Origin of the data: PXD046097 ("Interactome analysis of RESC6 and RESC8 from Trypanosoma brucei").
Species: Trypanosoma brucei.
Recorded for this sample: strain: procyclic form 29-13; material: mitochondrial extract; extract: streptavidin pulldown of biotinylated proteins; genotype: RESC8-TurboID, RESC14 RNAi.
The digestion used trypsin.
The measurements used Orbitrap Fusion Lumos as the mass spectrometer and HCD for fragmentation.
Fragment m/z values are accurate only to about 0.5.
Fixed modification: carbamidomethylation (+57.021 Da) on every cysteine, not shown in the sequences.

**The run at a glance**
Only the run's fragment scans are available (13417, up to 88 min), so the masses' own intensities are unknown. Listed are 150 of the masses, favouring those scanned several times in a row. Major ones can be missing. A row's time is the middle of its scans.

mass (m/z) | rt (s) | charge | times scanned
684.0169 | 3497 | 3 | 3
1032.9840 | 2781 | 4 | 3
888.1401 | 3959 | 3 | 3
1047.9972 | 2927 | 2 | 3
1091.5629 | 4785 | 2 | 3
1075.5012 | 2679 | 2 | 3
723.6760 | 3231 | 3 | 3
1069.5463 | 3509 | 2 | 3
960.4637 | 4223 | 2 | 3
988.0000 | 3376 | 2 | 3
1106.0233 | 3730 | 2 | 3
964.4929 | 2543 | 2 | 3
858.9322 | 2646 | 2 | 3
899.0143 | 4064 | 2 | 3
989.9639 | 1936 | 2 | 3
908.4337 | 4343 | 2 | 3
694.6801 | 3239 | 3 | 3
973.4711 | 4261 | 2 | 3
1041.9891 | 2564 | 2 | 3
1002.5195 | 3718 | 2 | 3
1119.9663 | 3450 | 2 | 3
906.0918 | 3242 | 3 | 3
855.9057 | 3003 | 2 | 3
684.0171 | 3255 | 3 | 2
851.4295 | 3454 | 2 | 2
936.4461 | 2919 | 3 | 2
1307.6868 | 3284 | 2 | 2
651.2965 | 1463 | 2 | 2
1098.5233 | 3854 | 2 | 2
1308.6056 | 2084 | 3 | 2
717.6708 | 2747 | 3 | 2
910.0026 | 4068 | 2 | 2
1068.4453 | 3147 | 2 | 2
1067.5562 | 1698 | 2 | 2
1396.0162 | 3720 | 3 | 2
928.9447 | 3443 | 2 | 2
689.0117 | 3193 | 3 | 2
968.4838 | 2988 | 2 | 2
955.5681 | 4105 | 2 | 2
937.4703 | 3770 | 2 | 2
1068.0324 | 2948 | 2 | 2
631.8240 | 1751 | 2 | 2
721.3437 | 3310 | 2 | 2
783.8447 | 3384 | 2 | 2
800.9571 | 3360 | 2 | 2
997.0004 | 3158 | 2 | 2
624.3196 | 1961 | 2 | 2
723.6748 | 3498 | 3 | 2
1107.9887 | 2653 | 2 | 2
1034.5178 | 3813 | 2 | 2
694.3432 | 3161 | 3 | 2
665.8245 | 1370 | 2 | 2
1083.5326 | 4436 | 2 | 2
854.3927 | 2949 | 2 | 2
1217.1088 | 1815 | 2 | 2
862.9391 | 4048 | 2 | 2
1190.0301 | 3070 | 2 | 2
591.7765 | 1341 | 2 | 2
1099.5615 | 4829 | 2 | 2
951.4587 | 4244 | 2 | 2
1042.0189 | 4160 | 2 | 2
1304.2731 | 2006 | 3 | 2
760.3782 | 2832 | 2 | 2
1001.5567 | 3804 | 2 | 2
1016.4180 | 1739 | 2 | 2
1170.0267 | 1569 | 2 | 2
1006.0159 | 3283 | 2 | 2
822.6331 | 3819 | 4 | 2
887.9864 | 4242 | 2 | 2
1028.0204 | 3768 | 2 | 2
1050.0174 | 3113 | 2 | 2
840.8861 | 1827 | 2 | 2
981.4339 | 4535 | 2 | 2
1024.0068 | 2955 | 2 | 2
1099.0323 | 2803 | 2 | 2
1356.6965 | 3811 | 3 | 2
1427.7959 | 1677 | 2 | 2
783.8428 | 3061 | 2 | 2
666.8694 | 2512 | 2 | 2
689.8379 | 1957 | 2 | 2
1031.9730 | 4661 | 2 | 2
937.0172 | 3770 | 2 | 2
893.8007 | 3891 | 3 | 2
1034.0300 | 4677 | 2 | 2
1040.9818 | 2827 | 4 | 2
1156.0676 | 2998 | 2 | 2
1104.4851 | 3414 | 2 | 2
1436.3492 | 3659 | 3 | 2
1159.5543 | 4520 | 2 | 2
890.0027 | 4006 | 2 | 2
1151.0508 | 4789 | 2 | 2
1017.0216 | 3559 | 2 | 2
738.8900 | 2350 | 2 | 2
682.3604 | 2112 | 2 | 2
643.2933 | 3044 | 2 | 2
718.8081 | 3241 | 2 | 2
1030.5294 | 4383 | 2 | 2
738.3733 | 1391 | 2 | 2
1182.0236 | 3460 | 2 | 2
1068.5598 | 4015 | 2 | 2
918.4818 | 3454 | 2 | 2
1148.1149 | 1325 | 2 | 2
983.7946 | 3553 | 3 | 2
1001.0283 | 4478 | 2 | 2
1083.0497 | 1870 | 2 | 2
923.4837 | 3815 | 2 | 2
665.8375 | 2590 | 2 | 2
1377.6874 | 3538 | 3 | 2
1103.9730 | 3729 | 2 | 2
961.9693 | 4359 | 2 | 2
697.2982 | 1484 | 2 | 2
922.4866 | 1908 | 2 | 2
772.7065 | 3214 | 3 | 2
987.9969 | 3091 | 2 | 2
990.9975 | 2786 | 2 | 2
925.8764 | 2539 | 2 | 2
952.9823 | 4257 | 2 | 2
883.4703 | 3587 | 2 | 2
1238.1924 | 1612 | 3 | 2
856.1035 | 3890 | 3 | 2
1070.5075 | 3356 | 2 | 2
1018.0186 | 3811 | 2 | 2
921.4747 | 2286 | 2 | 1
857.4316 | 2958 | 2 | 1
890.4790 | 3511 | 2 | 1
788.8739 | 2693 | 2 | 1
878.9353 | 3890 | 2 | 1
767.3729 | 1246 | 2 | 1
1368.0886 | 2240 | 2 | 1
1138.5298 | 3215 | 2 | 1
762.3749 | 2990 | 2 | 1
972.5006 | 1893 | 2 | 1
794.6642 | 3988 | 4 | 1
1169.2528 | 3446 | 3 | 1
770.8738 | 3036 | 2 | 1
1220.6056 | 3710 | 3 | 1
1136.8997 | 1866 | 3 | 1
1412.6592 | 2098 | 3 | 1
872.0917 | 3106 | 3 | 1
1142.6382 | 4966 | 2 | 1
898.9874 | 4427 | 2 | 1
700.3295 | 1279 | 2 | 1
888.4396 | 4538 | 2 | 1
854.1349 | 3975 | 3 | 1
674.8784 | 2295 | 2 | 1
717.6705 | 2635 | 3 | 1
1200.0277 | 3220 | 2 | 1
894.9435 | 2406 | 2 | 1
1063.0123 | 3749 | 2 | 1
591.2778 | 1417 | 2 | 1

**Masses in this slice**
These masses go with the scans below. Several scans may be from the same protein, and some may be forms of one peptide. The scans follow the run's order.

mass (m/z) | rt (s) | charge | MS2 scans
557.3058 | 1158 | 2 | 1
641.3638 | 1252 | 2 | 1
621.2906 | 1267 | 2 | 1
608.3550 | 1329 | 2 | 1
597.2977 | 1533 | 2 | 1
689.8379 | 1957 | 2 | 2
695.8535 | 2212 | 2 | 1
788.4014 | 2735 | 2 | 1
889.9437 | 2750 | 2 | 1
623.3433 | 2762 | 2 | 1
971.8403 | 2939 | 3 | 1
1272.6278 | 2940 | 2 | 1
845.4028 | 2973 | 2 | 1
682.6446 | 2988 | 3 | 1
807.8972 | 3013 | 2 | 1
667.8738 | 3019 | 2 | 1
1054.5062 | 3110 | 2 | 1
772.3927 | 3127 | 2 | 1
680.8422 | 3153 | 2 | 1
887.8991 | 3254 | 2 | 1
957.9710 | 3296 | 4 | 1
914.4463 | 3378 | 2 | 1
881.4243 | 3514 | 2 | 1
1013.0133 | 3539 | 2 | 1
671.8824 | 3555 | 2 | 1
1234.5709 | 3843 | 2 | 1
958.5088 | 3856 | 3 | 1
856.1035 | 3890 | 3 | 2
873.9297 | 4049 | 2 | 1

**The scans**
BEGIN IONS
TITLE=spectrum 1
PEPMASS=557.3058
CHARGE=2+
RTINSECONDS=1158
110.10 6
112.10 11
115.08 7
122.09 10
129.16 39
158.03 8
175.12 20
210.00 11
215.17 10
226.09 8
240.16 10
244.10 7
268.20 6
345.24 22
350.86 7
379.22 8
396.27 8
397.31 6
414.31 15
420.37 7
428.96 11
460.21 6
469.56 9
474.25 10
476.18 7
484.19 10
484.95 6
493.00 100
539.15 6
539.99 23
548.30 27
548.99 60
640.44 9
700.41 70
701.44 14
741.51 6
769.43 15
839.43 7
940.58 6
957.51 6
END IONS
Peaks accounted for: [(493.00, "y8++"), (700.41, "y6"), (548.30, "precursor-H2O++"), (345.24, "y3"), (175.12, "y1"), (414.31, "b3"), (769.43, "b6"), (701.44, "y6 isotope"), (428.96, "y7++"), (474.25, "y4"), (240.16, "b2-H2O"), (215.17, "y2-NH3"), (640.44, "b5"), (158.03, "y1-NH3"), (396.27, "b3-H2O"), (839.43, "y7-NH3"), (350.86, "y6++"), (741.51, "a6")]
Best match: EKRPEEIGR (very strong)

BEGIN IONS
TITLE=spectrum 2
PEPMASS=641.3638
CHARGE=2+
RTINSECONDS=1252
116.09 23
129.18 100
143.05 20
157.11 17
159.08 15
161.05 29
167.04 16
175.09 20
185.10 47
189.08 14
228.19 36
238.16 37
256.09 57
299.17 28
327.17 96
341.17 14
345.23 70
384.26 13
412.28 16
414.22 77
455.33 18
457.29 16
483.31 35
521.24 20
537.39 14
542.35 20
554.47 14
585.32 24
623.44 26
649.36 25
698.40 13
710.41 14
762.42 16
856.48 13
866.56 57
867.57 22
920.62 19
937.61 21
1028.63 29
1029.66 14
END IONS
Peaks accounted for: nothing assigned
Best match: no confident match

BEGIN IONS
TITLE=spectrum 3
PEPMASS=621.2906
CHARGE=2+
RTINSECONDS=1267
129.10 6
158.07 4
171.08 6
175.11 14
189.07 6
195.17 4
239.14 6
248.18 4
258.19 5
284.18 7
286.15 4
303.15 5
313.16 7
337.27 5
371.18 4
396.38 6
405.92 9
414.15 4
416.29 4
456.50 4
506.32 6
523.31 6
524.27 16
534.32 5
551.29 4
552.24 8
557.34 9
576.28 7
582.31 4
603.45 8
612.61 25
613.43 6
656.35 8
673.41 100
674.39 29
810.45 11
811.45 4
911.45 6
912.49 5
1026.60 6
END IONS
Peaks accounted for: [(673.41, "y5"), (674.39, "y5 isotope"), (612.61, "precursor-H2O++"), (175.11, "y1"), (810.45, "y6"), (557.34, "y9++"), (405.92, "y6++"), (552.24, "b5-NH3"), (656.35, "y5-NH3"), (576.28, "y4"), (313.16, "b3-H2O"), (1026.60, "y8"), (337.27, "y5++"), (551.29, "b5-H2O"), (414.15, "b4-H2O"), (416.29, "y3"), (158.07, "y1-NH3"), (811.45, "y6 isotope"), (286.15, "y2-NH3"), (456.50, "y7++")]
Best match: QSDTHPCLQR (very strong)

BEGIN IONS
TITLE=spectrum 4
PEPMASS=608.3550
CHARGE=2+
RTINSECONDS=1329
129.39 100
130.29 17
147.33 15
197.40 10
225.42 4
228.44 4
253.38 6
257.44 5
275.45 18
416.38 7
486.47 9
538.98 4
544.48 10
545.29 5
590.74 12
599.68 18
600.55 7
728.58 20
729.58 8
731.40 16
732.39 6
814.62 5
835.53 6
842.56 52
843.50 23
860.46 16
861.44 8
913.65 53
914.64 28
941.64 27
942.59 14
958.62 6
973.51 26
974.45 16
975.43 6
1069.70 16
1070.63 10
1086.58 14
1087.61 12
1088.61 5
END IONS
Peaks accounted for: [(129.39, "y1-H2O"), (913.65, "a8"), (842.56, "b7"), (941.64, "b8"), (843.50, "b7 isotope"), (728.58, "b6"), (275.45, "y2"), (1069.70, "b9"), (147.33, "y1"), (942.59, "b8 isotope"), (1070.63, "b9 isotope"), (486.47, "b4"), (729.58, "b6 isotope"), (253.38, "b2-NH3"), (257.44, "y2-H2O"), (814.62, "a7")]
Best match: IRSEIENVKK (very strong)

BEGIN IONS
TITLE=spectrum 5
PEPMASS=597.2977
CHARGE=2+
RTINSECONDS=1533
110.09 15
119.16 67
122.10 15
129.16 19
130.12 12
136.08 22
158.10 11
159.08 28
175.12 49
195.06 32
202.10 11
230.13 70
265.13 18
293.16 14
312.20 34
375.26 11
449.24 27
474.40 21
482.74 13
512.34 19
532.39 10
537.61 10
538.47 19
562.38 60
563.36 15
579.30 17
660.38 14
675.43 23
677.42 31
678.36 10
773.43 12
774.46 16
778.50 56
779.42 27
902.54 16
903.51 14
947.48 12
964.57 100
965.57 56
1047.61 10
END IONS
Peaks accounted for: [(964.57, "y7"), (230.13, "b2"), (562.38, "y4"), (965.57, "y7 isotope"), (778.50, "y6"), (175.12, "y1"), (312.20, "y2"), (677.42, "y5"), (159.08, "imm. W"), (449.24, "y3"), (779.42, "y6 isotope"), (563.36, "y4 isotope"), (110.09, "imm. H"), (660.38, "y5-NH3"), (482.74, "y7++"), (947.48, "y7-NH3"), (158.10, "y1-NH3"), (202.10, "a2"), (678.36, "y5 isotope")]
Best match: TQWTDLHHR (very strong)

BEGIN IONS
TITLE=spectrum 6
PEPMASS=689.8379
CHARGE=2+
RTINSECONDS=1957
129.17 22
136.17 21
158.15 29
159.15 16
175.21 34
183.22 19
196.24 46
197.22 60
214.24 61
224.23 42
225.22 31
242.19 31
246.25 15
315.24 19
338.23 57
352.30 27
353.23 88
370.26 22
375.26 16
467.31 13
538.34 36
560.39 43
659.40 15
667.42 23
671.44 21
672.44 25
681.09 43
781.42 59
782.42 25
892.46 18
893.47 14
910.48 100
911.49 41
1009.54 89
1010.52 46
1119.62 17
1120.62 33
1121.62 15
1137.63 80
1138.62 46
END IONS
Peaks accounted for: [(910.48, "y7"), (1009.54, "y8"), (353.23, "b3-NH3"), (1137.63, "y9"), (214.24, "a2"), (781.42, "y6"), (338.23, "y2"), (1138.62, "y9 isotope"), (1010.52, "y8 isotope"), (681.09, "precursor-H2O++"), (224.23, "b2-H2O"), (911.49, "y7 isotope"), (538.34, "y4"), (175.21, "y1"), (242.19, "b2"), (158.15, "y1-NH3"), (352.30, "b3-H2O"), (782.42, "y6 isotope"), (667.42, "y5"), (370.26, "b3"), (136.17, "imm. Y"), (892.46, "y7-H2O"), (1119.62, "y9-H2O"), (467.31, "y3")]
Best match: QLQVENEAEYR (very strong)

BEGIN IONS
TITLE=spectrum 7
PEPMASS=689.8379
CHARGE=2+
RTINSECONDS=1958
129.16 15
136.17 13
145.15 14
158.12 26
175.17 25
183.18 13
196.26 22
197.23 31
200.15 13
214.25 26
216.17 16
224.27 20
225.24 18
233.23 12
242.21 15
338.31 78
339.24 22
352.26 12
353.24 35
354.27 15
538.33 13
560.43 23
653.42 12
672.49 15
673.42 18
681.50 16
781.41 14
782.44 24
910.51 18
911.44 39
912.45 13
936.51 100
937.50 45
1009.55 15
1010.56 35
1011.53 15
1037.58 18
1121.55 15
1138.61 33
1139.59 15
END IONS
Same precursor as scan 6 and at about the same time. Recurring here: scan 6's b2, y1, y2, y4, y6, y7 and y8.
Peaks accounted for: [(338.31, "y2"), (353.24, "b3-NH3"), (158.12, "y1-NH3"), (214.25, "a2"), (175.17, "y1"), (224.27, "b2-H2O"), (910.51, "y7"), (1009.55, "y8"), (242.21, "b2"), (781.41, "y6"), (538.33, "y4"), (136.17, "imm. Y"), (352.26, "b3-H2O")]
Best match: QLQVENEAEYR (very strong)

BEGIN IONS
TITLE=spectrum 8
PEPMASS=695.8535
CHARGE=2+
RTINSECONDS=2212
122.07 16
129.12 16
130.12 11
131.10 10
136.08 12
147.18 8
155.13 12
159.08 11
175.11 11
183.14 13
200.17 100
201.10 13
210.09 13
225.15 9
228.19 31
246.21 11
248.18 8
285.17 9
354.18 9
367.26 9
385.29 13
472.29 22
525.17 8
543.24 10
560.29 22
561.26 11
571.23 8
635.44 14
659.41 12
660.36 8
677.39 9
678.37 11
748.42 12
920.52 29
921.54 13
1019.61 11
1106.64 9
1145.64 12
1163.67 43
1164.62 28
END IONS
Peaks accounted for: [(200.17, "a2"), (1163.67, "y11"), (228.19, "b2"), (920.52, "y8"), (1164.62, "y11 isotope"), (472.29, "y4"), (129.12, "y1-H2O"), (635.44, "y5"), (921.54, "y8 isotope"), (210.09, "b2-H2O"), (385.29, "y3"), (1145.64, "y11-H2O"), (748.42, "y6"), (136.08, "imm. Y"), (1019.61, "y9"), (354.18, "b4-H2O"), (1106.64, "y10"), (285.17, "b3"), (367.26, "y3-H2O"), (147.18, "y1"), (248.18, "y2")]
Best match: NIGSVGDLYSHTK (very strong)

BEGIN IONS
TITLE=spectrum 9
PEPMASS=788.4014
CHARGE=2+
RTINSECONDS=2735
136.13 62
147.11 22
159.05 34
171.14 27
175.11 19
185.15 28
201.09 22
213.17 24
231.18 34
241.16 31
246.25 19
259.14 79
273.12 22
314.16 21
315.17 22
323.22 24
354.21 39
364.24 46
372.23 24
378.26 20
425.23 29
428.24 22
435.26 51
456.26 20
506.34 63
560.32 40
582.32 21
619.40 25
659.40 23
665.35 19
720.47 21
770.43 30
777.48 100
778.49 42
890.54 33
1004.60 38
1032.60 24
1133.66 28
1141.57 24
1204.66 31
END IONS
Peaks accounted for: [(777.48, "y9"), (259.14, "b2"), (506.34, "y6"), (435.26, "y5"), (778.49, "y9 isotope"), (354.21, "b3-H2O"), (1004.60, "y11"), (231.18, "a2"), (890.54, "y10"), (241.16, "b2-H2O"), (1204.66, "y13"), (425.23, "b4-H2O"), (1133.66, "y12"), (619.40, "y7"), (1141.57, "b11"), (372.23, "b3"), (659.40, "y14++"), (147.11, "y1"), (273.12, "y3-H2O"), (720.47, "y8"), (378.26, "y4")]
Best match: EELAENLGTIAGSGSK (very strong)

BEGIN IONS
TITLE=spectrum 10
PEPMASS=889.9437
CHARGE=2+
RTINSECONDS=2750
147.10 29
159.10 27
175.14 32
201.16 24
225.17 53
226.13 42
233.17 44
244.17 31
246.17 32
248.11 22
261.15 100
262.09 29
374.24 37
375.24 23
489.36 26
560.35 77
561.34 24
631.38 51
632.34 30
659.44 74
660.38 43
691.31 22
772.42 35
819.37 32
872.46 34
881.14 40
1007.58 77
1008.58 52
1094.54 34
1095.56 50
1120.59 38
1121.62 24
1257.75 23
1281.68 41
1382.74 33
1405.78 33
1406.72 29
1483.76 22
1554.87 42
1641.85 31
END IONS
Peaks accounted for: [(261.15, "y2 or b2"), (1007.58, "y10"), (659.44, "b5"), (1008.58, "y10 isotope"), (631.38, "a5"), (233.17, "a2"), (881.14, "precursor-H2O++"), (1120.59, "y11"), (374.24, "y3"), (772.42, "b6"), (1405.78, "b13"), (819.37, "y8"), (147.10, "y1"), (1406.72, "b13 isotope"), (489.36, "y4"), (1121.62, "y11 isotope"), (1257.75, "y12"), (691.31, "y6")]
Best match: IFFNHLSTGASDDLNK (very strong)

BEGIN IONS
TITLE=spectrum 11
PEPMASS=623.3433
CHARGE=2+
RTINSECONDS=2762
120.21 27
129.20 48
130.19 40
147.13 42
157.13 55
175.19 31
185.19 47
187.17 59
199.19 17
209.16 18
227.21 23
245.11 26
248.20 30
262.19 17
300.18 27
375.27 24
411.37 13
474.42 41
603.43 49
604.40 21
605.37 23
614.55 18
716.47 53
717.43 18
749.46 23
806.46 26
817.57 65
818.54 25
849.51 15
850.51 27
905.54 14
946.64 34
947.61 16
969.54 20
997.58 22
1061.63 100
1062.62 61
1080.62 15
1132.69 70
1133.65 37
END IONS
Peaks accounted for: [(1061.63, "y9"), (1132.69, "y10"), (817.57, "y7"), (1062.62, "y9 isotope"), (157.13, "a2 or y1-H2O"), (716.47, "y6"), (603.43, "y5"), (185.19, "b2"), (474.42, "y4"), (1133.65, "y10 isotope"), (946.64, "y8"), (175.19, "y1"), (300.18, "b3"), (245.11, "y2-NH3"), (818.54, "y7 isotope"), (375.27, "y3"), (604.40, "y5 isotope"), (717.43, "y6 isotope"), (614.55, "precursor-H2O++"), (262.19, "y2"), (947.61, "y8 isotope"), (411.37, "b4-H2O")]
Best match: IADETLEVISR (very strong)

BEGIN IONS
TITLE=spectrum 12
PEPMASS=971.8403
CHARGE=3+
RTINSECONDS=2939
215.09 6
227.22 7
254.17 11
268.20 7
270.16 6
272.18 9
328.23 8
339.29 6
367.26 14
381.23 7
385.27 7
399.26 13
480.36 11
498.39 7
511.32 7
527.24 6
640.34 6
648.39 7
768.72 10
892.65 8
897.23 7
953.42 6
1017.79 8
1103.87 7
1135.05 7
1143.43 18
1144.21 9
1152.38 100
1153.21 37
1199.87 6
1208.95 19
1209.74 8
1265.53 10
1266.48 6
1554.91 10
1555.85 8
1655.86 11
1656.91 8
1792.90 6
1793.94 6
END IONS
Peaks accounted for: [(1152.38, "y20++"), (1208.95, "y21++"), (1143.43, "y20-H2O++ or y20-NH3++"), (367.26, "b4-H2O"), (254.17, "b3-H2O"), (480.36, "b5-H2O"), (1655.86, "y14"), (768.72, "y20+++"), (1265.53, "y10 or y22++"), (1554.91, "y13"), (272.18, "b3"), (892.65, "y7"), (1017.79, "y17++"), (1555.85, "y13 isotope"), (1656.91, "y14 isotope"), (498.39, "b5"), (897.23, "y15++"), (385.27, "b4"), (1792.90, "y15"), (1793.94, "y15 isotope"), (1199.87, "y21-H2O++")]
Best match: VATILLPGDLQHTSTTEEDKAQQYVR (strong)

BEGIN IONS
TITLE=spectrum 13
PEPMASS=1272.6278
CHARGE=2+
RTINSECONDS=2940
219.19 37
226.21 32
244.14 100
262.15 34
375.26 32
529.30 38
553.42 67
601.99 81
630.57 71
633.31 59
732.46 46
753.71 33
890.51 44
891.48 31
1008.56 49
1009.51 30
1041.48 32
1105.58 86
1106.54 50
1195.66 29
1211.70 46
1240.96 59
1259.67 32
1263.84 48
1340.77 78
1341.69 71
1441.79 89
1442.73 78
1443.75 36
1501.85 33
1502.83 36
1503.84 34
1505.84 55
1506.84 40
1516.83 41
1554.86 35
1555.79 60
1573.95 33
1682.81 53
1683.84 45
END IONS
Peaks accounted for: [(244.14, "y2"), (1555.79, "b15-H2O"), (1263.84, "precursor-H2O++"), (1211.70, "b11-H2O"), (732.46, "b6"), (1516.83, "b14"), (1573.95, "b15"), (375.26, "y3"), (226.21, "y2-H2O")]
Best match: AVFEERPATVEESAGPLEQEMPK (weak)

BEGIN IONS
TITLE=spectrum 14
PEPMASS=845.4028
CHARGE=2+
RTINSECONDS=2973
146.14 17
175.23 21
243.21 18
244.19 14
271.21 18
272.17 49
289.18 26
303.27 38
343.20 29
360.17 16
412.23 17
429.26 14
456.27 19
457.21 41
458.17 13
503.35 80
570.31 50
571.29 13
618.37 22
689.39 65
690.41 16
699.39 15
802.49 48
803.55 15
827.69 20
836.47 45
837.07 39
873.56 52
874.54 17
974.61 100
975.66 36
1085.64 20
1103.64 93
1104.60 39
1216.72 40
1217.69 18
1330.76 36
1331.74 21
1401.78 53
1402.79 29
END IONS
Peaks accounted for: [(974.61, "y9"), (1103.64, "y10"), (503.35, "y4"), (689.39, "y6"), (1401.78, "y13"), (873.56, "y8"), (570.31, "b5-NH3"), (272.17, "b2-NH3"), (802.49, "y7"), (836.47, "precursor-H2O++"), (457.21, "b4-NH3"), (1216.72, "y11"), (1104.60, "y10 isotope"), (303.27, "y2"), (1330.76, "y12"), (975.66, "y9 isotope"), (343.20, "b3-NH3"), (1402.79, "y13 isotope"), (289.18, "b2"), (618.37, "y5"), (1331.74, "y12 isotope"), (175.23, "y1"), (1085.64, "y10-H2O"), (456.27, "b4-H2O"), (1217.69, "y11 isotope"), (271.21, "b2-H2O"), (874.54, "y8 isotope"), (360.17, "b3"), (690.41, "y6 isotope"), (699.39, "b6-NH3"), (803.55, "y7 isotope"), (458.17, "b4-NH3 isotope"), (571.29, "b5-NH3 isotope")]
Best match: QCANLETAIADAEQR (very strong)

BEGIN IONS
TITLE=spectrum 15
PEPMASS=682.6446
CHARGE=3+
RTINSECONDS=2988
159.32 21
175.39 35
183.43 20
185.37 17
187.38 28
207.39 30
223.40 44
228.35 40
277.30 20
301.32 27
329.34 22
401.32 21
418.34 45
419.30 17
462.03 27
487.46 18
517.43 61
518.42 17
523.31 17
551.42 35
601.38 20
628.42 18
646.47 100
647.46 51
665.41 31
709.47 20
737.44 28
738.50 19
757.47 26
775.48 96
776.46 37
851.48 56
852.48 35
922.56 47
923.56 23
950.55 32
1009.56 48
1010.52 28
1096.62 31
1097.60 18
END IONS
Peaks accounted for: [(646.47, "y5"), (775.48, "y6"), (517.43, "y4"), (851.48, "b6"), (647.46, "y5 isotope"), (1009.56, "y8"), (922.56, "y7"), (418.34, "y3"), (776.46, "y6 isotope"), (551.42, "b4"), (175.39, "y1"), (852.48, "b6 isotope"), (950.55, "b7"), (1096.62, "y9"), (1010.52, "y8 isotope"), (737.44, "b5"), (462.03, "y7++"), (757.47, "y6-H2O"), (923.56, "y7 isotope"), (159.32, "imm. W"), (401.32, "y3-NH3"), (709.47, "a5"), (628.42, "y5-H2O"), (1097.60, "y9 isotope"), (518.42, "y4 isotope"), (419.30, "y3 isotope"), (523.31, "a4")]
Best match: SYYHWNVSSFEEVNER (very strong)

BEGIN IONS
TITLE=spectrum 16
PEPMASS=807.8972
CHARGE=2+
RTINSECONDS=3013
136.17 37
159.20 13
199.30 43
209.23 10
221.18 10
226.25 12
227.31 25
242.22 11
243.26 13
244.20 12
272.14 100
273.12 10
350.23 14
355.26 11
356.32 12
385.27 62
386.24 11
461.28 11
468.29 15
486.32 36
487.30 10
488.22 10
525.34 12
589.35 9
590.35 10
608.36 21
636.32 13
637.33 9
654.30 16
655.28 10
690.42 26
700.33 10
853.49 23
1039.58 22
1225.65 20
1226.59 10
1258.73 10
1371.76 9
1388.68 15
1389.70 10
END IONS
Peaks accounted for: [(199.30, "a2"), (136.17, "imm. Y"), (690.42, "y6"), (227.31, "b2"), (853.49, "y7"), (1039.58, "y8"), (1225.65, "y10"), (1388.68, "y11"), (159.20, "imm. W"), (461.28, "y4"), (209.23, "b2-H2O"), (1226.59, "y10 isotope"), (1389.70, "y11 isotope"), (589.35, "y5")]
Best match: LLYGEWYTQQADK (very strong)

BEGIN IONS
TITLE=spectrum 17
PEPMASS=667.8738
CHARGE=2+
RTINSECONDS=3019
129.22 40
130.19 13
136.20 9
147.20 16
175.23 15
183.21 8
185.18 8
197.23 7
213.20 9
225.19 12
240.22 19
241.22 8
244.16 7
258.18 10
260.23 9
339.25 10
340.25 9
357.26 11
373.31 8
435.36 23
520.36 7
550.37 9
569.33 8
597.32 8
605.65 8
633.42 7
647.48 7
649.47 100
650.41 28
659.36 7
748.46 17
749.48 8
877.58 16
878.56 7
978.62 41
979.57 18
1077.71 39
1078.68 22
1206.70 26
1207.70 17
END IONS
Peaks accounted for: [(649.47, "y5"), (978.62, "y8"), (1077.71, "y9"), (650.41, "y5 isotope"), (1206.70, "y10"), (435.36, "y3"), (1078.68, "y9 isotope"), (240.22, "b2-H2O"), (979.57, "y8 isotope"), (1207.70, "y10 isotope"), (748.46, "y6"), (877.58, "y7"), (175.23, "y1"), (357.26, "b3"), (258.18, "b2"), (339.25, "b3-H2O"), (550.37, "y4"), (569.33, "b5-H2O"), (749.48, "y6 isotope"), (878.56, "y7 isotope")]
Best match: KEVTEVVDFLR (very strong)

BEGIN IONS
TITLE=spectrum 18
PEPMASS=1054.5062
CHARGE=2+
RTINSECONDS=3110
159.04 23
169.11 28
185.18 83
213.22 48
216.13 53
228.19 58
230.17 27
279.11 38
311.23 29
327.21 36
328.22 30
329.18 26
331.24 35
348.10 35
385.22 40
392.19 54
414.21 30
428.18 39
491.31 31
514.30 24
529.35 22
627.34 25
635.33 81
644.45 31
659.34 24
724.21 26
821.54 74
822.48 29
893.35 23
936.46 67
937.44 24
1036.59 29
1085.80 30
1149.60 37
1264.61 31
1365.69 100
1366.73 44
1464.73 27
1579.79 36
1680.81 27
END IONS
Peaks accounted for: [(1365.69, "y12"), (185.18, "a2"), (635.33, "y6"), (821.54, "y7"), (936.46, "y8"), (392.19, "y3"), (213.22, "b2"), (1366.73, "y12 isotope"), (428.18, "b4"), (1149.60, "y10"), (327.21, "b3"), (1579.79, "y14"), (644.45, "b6"), (1264.61, "y11"), (491.31, "y4"), (822.48, "y7 isotope"), (1464.73, "y13"), (1680.81, "y15"), (627.34, "b6-NH3"), (937.44, "y8 isotope"), (159.04, "imm. W"), (529.35, "b5")]
Best match: IVNTTDVTDNVDWGSVNMK (very strong)

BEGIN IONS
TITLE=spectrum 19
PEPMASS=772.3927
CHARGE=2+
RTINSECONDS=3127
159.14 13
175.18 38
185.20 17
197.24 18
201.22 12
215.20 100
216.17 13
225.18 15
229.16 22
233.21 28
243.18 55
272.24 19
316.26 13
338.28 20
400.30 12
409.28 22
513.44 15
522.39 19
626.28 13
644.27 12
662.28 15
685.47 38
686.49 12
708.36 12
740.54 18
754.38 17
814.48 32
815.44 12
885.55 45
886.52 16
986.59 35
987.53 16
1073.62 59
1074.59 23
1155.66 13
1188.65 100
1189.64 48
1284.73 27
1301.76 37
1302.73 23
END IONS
Peaks accounted for: [(1188.65, "y10"), (215.20, "a2"), (1073.62, "y9"), (243.18, "b2"), (1189.64, "y10 isotope"), (885.55, "y7"), (175.18, "y1"), (685.47, "y5"), (1301.76, "y11"), (986.59, "y8"), (814.48, "y6"), (1284.73, "y11-NH3"), (1074.59, "y9 isotope"), (1302.73, "y11 isotope"), (409.28, "y3"), (338.28, "y2 or b3-H2O"), (522.39, "y4"), (987.53, "y8 isotope"), (886.52, "y7 isotope"), (225.18, "b2-H2O"), (686.49, "y5 isotope"), (815.44, "y6 isotope")]
Best match: ELIDSTAEYIAYR (very strong)

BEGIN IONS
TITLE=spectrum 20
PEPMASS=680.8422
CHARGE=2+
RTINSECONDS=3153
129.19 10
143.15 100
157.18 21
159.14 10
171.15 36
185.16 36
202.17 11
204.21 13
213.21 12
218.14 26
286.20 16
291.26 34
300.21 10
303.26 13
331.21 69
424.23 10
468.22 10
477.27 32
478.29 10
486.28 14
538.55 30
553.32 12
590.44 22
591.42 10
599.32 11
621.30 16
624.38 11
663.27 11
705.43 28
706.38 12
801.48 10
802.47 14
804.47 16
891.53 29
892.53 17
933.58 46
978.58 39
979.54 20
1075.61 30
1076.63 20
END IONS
Peaks accounted for: [(143.15, "a2"), (978.58, "y9"), (171.15, "b2"), (291.26, "y3"), (477.27, "y4"), (538.55, "y10++"), (1075.61, "y10"), (891.53, "y8"), (705.43, "y6"), (590.44, "y5"), (979.54, "y9 isotope"), (1076.63, "y10 isotope"), (892.53, "y8 isotope"), (804.47, "y7"), (286.20, "b3"), (204.21, "y2"), (706.38, "y6 isotope"), (129.19, "y1-H2O"), (159.14, "imm. W"), (591.42, "y5 isotope"), (478.29, "y4 isotope")]
Best match: GIDPSSVDLWSGK (very strong)

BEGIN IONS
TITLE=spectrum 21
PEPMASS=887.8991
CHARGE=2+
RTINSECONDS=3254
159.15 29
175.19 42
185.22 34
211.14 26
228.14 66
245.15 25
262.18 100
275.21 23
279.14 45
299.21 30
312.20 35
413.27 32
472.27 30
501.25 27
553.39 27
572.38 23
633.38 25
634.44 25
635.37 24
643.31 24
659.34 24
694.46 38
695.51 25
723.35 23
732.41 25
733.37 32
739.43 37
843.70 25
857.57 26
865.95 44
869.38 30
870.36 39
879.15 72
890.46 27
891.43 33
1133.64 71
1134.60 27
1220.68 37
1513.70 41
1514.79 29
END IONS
Peaks accounted for: [(262.18, "y2"), (879.15, "precursor-H2O++"), (1133.64, "y10"), (279.14, "b2"), (175.19, "y1"), (1513.70, "b13"), (694.46, "y6"), (739.43, "b6"), (1220.68, "y11"), (1514.79, "b13 isotope"), (1134.60, "y10 isotope"), (245.15, "y2-NH3")]
Best match: YDEFSPINN[Deamidated]GEVFSR (strong) / YDEFSPIN[Deamidated]NGEVFSR (very weak)
The fragments leave the site open.

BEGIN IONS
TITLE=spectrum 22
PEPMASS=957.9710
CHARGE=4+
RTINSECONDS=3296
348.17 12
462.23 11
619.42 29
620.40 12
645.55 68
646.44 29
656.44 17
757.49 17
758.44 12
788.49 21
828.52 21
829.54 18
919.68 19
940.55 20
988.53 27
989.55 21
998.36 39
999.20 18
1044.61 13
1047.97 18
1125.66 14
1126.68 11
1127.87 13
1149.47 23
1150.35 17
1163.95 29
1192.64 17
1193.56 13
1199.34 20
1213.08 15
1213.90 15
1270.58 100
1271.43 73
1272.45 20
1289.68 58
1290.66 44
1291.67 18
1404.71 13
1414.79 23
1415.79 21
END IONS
Peaks accounted for: [(1270.58, "b23++"), (645.55, "y11++"), (1289.68, "y11"), (1290.66, "y11 isotope"), (998.36, "b18++"), (619.42, "b5"), (988.53, "y8"), (1414.79, "b13"), (1415.79, "b13 isotope"), (828.52, "y7"), (989.55, "y8 isotope"), (940.55, "b17++"), (1047.97, "b19++"), (1192.64, "y10"), (656.44, "y5"), (757.49, "y6"), (1404.71, "y12"), (1044.61, "b9"), (1127.87, "b20++"), (1193.56, "y10 isotope"), (620.40, "b5 isotope"), (462.23, "y3")]
Best match: RYEGIPLNTPSADLRPVDVCAVDPGFCATGHTWR with an M+1 precursor (moderate) / RYEGIPLN[Deamidated]TPSADLRPVDVCAVDPGFCATGHTWR (very weak)

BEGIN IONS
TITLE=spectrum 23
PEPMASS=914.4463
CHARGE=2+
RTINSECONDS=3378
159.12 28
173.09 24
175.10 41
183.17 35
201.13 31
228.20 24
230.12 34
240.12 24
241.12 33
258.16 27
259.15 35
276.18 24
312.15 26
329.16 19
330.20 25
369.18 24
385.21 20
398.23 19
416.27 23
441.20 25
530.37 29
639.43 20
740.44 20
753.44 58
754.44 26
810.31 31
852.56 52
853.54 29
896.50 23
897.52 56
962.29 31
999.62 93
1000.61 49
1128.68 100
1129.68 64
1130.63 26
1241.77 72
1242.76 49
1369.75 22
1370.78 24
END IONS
Peaks accounted for: [(1128.68, "y9"), (999.62, "y8"), (1241.77, "y10"), (1129.68, "y9 isotope"), (753.44, "y6"), (852.56, "y7"), (1000.61, "y8 isotope"), (1242.76, "y10 isotope"), (175.10, "y1"), (183.17, "b2-H2O"), (201.13, "b2"), (853.54, "y7 isotope"), (258.16, "y2-H2O"), (312.15, "b3-H2O"), (754.44, "y6 isotope"), (330.20, "b3"), (441.20, "b4-H2O"), (173.09, "a2"), (276.18, "y2"), (1369.75, "y11"), (639.43, "y5")]
Best match: EAEEQLEFVNSYITR (very strong)

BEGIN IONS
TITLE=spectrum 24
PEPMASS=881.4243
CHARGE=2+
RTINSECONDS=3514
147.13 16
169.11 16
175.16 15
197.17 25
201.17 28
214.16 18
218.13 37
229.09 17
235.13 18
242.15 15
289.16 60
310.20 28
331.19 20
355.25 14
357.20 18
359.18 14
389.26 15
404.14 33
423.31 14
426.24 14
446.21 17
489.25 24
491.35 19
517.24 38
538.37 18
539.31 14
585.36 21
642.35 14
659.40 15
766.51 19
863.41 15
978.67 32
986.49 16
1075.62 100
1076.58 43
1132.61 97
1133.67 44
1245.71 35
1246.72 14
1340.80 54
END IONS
Peaks accounted for: [(1075.62, "y9"), (1132.61, "y10"), (1133.67, "y10 isotope"), (1076.58, "y9 isotope"), (517.24, "b5"), (218.13, "y2"), (1245.71, "y11"), (978.67, "y8"), (201.17, "a2 or y2-NH3"), (489.25, "a5"), (331.19, "y3"), (766.51, "y6"), (491.35, "y4"), (538.37, "y9++"), (446.21, "b4"), (229.09, "b2"), (147.13, "y1"), (389.26, "b3"), (863.41, "b9-H2O or y7-H2O"), (659.40, "a7"), (1246.72, "y11 isotope")]
Best match: DICGALGPPDFQCLAK (very strong)

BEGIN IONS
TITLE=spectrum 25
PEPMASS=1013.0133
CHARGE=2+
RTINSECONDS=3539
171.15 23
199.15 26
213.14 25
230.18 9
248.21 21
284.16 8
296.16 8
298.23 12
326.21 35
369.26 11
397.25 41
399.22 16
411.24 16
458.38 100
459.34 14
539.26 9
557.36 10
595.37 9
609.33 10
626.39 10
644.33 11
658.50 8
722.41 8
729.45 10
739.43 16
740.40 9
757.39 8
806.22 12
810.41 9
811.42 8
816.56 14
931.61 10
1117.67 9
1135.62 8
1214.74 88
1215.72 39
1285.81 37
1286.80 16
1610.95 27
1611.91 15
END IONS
Peaks accounted for: [(458.38, "y4"), (1214.74, "y11"), (397.25, "b4-H2O"), (1215.72, "y11 isotope"), (1285.81, "y12"), (1610.95, "y15"), (199.15, "b2-H2O"), (248.21, "y2"), (1286.80, "y12 isotope"), (1611.91, "y15 isotope"), (816.56, "y8"), (459.34, "y4 isotope"), (806.22, "y15++"), (931.61, "y9"), (729.45, "y7"), (609.33, "b6-H2O"), (230.18, "y2-H2O"), (740.40, "b7"), (1117.67, "y10"), (658.50, "y6"), (722.41, "b7-H2O"), (757.39, "y14++"), (296.16, "b3-H2O"), (811.42, "b8")]
Best match: ESPTPDIAPWDSASIPITK (very strong)

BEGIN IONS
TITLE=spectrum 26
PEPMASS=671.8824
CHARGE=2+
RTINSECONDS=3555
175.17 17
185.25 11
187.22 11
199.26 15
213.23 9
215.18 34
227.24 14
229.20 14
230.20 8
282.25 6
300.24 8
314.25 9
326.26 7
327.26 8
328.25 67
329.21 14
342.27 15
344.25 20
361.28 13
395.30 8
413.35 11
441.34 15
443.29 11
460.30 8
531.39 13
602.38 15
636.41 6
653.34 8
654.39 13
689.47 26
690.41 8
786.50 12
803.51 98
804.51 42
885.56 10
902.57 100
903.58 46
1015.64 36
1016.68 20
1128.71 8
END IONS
Peaks accounted for: [(902.57, "y8"), (803.51, "y7"), (328.25, "b3"), (903.58, "y8 isotope"), (804.51, "y7 isotope"), (1015.64, "y9"), (215.18, "b2"), (689.47, "y6"), (344.25, "y2-NH3"), (1016.68, "y9 isotope"), (175.17, "y1"), (441.34, "b4"), (602.38, "y5"), (361.28, "y2"), (531.39, "y4"), (654.39, "b6"), (786.50, "y7-NH3"), (413.35, "a4"), (443.29, "y3-NH3"), (187.22, "a2"), (885.56, "y8-NH3"), (690.41, "y6 isotope"), (460.30, "y3"), (1128.71, "y10"), (300.24, "a3"), (636.41, "b6-H2O")]
Best match: VDLLVNSAAVWR (very strong)

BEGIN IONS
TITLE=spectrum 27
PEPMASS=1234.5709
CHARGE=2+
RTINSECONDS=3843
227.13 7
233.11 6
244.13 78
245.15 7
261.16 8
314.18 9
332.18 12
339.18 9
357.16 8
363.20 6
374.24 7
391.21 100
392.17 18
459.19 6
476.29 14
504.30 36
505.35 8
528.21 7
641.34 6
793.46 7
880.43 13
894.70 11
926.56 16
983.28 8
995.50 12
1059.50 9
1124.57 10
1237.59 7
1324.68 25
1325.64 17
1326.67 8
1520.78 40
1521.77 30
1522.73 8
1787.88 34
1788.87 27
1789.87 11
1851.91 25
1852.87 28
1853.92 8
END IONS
Peaks accounted for: [(391.21, "b3"), (244.13, "b2"), (1520.78, "y13"), (504.30, "b4"), (1521.77, "y13 isotope"), (1852.87, "y16 isotope"), (1851.91, "y16"), (1324.68, "y11"), (392.17, "b3 isotope"), (1325.64, "y11 isotope"), (926.56, "y16++"), (476.29, "a4"), (880.43, "y7"), (995.50, "y8"), (1124.57, "y9"), (983.28, "y17++"), (505.35, "b4 isotope"), (793.46, "y6"), (374.24, "b3-NH3"), (227.13, "b2-NH3"), (1237.59, "y10"), (363.20, "a3")]
Best match: DQFILPSM[Oxidation]PVSLEDSSEDWEK (very strong)

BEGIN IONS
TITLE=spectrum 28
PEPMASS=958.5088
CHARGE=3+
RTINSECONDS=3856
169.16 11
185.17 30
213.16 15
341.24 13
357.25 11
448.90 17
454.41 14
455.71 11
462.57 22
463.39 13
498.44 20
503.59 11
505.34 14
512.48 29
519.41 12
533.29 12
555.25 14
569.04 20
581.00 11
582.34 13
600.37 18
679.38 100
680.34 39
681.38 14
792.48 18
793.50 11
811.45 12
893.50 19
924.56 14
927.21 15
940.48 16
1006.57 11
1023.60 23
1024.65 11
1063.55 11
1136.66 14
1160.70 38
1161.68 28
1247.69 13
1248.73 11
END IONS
Peaks accounted for: [(679.38, "y6"), (680.34, "y6 isotope"), (1160.70, "y11"), (185.17, "a2"), (512.48, "b9++"), (1161.68, "y11 isotope"), (1023.60, "b9"), (569.04, "b10++"), (893.50, "y8"), (792.48, "y7"), (213.16, "b2"), (1136.66, "b10"), (582.34, "y5"), (1247.69, "y12"), (1248.73, "y12 isotope"), (793.50, "y7 isotope"), (581.00, "y11++"), (1024.65, "b9 isotope"), (1063.55, "y10"), (1006.57, "y9")]
Best match: LVPVCKDPNIVLYDSPGLTLPGCFAK (very strong)

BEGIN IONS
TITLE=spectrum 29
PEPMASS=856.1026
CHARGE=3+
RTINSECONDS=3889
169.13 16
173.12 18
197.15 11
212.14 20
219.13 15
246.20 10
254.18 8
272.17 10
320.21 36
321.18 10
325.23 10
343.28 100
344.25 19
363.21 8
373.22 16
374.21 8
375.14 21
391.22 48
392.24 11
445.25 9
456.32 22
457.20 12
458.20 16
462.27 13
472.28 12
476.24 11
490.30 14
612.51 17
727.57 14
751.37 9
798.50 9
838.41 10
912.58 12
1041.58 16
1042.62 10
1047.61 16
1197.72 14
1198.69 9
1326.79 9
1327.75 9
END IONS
Peaks accounted for: [(343.28, "y3"), (391.22, "b4"), (320.21, "b3"), (456.32, "y4"), (173.12, "b2"), (612.51, "y6"), (373.22, "b4-H2O"), (1041.58, "y10"), (490.30, "b5"), (727.57, "y7"), (1197.72, "y12"), (462.27, "a5"), (912.58, "y9"), (472.28, "b5-H2O"), (392.24, "b4 isotope"), (246.20, "y2"), (1042.62, "y10 isotope"), (325.23, "y3-H2O"), (798.50, "y8"), (1198.69, "y12 isotope"), (1326.79, "y13"), (1327.75, "y13 isotope"), (363.21, "a4")]
Best match: TAFAVPNYTFQEGVENADGVIPVK (very strong)

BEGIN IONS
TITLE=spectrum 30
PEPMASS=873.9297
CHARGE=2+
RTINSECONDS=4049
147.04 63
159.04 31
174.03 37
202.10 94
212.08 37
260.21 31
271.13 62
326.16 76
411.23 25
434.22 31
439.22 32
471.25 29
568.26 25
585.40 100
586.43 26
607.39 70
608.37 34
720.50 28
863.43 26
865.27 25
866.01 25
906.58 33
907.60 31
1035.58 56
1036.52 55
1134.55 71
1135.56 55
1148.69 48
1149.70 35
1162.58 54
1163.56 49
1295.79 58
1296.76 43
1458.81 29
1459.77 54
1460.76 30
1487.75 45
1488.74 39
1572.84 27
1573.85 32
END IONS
Peaks accounted for: [(585.40, "y5"), (202.10, "b2"), (147.04, "y1"), (271.13, "b3-H2O"), (1295.79, "y10"), (1035.58, "y8"), (1162.58, "b9"), (1163.56, "b9 isotope"), (1148.69, "y9"), (1487.75, "b12"), (1296.76, "y10 isotope"), (1488.74, "b12 isotope"), (174.03, "a2"), (1149.70, "y9 isotope"), (434.22, "b4-H2O"), (159.04, "imm. W"), (260.21, "y2"), (471.25, "y4-NH3"), (1458.81, "y11"), (1572.84, "a13"), (586.43, "y5 isotope"), (863.43, "b7"), (568.26, "y5-NH3"), (865.27, "precursor-H2O++")]
Best match: NSSYFIEWIPNNIK plus a sodium ion in place of a proton (+21.982 Da), site not determined (strong)

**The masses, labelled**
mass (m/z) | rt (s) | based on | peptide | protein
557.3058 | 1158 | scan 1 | EKRPEEIGR | Tb04.2H8.690
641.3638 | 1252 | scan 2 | not assigned | -
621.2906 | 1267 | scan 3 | QSDTHPCLQR | Tb08.26E13.310
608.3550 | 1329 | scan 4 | IRSEIENVKK | -
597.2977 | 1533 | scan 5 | TQWTDLHHR | Tb04.2H8.690
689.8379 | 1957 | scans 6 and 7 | QLQVENEAEYR | NADH dehydrogenase [ubiquinone] 1 alpha subcomplex assembly factor 3 (Q383V4)
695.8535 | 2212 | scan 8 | NIGSVGDLYSHTK | Tb04.2H8.690
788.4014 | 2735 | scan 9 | EELAENLGTIAGSGSK | Heat shock protein, mitochondrial, putative (Q386P5)
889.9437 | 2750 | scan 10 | IFFNHLSTGASDDLNK | Tb04.1D20.320
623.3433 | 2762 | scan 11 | IADETLEVISR | Tb08.26E13.310
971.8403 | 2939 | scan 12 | VATILLPGDLQHTSTTEEDKAQQYVR | Tb04.2H8.690
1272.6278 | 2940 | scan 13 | AVFEERPATVEESAGPLEQEMPK (uncertain) | Tb04.2H8.690, if the peptide is right
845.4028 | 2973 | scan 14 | QCANLETAIADAEQR | -
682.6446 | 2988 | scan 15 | SYYHWNVSSFEEVNER | NADH dehydrogenase [ubiquinone] 1 alpha subcomplex assembly factor 3 (Q383V4)
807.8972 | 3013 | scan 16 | LLYGEWYTQQADK | Tb07.10C21.20
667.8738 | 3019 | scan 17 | KEVTEVVDFLR | Tb04.1D20.320
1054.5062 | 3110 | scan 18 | IVNTTDVTDNVDWGSVNMK | 28H13.455
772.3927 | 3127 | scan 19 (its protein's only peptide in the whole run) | ELIDSTAEYIAYR | Uncharacterized protein (Q38D71) (rests on one peptide)
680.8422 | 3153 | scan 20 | GIDPSSVDLWSGK | Ubiquitin-like domain-containing protein (Q38G04)
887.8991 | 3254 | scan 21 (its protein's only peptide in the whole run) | YDEFSPINN[Deamidated]GEVFSR (site uncertain) | Uncharacterized protein (Q38DE6) (rests on one peptide)
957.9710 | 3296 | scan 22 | RYEGIPLNTPSADLRPVDVCAVDPGFCATGHTWR with an M+1 precursor (uncertain) | Tb08.11J15.140, if the peptide is right
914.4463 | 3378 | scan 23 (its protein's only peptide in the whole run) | EAEEQLEFVNSYITR | Tb07.43M14.200 (rests on one peptide)
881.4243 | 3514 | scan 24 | DICGALGPPDFQCLAK | ATPase, putative (Q38AF7)
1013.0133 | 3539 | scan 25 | ESPTPDIAPWDSASIPITK | NADH dehydrogenase [ubiquinone] 1 alpha subcomplex assembly factor 3 (Q383V4)
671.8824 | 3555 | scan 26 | VDLLVNSAAVWR | Tb08.11J15.140
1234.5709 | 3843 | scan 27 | DQFILPSM[Oxidation]PVSLEDSSEDWEK | Tb04.2H8.690
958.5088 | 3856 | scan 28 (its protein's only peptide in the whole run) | LVPVCKDPNIVLYDSPGLTLPGCFAK | GTP-binding protein, putative (Q38E75) (rests on one peptide)
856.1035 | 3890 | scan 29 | TAFAVPNYTFQEGVENADGVIPVK | Tb04.2H8.690
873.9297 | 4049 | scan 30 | NSSYFIEWIPNNIK with a sodium ion in place of a proton (+21.982 Da); the site is not settled | Tubulin beta chain (Q4GYY6)

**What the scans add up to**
- Scans 1, 5, 8, 12, 27 and 29: 6 peptides of Uncharacterized protein (Tb04.2H8.690, Q583Y4). These scans cover residues 112-132, 141-149, 319-344, 401-433 and 436-448 of its 448 residues. Scan 13 may belong here too.
- Scans 3 and 11: 2 peptides of Succinate dehydrogenase subunit (Tb08.26E13.310, Q57X18). These scans cover residues 297-307 and 321-330 of its 333 residues.
- Scans 6, 7, 15 and 25: 3 peptides of NADH dehydrogenase [ubiquinone] 1 alpha subcomplex assembly factor 3 (Tb11.01.1500, Q383V4). These scans cover residues 148-158, 287-302 and 516-534 of its 629 residues.
- Scans 10 and 17: 2 peptides of ATP-dependent zinc metallopeptidase, putative (Tb04.1D20.320, Q57Y25). These scans cover residues 320-330 and 760-775 of its 877 residues.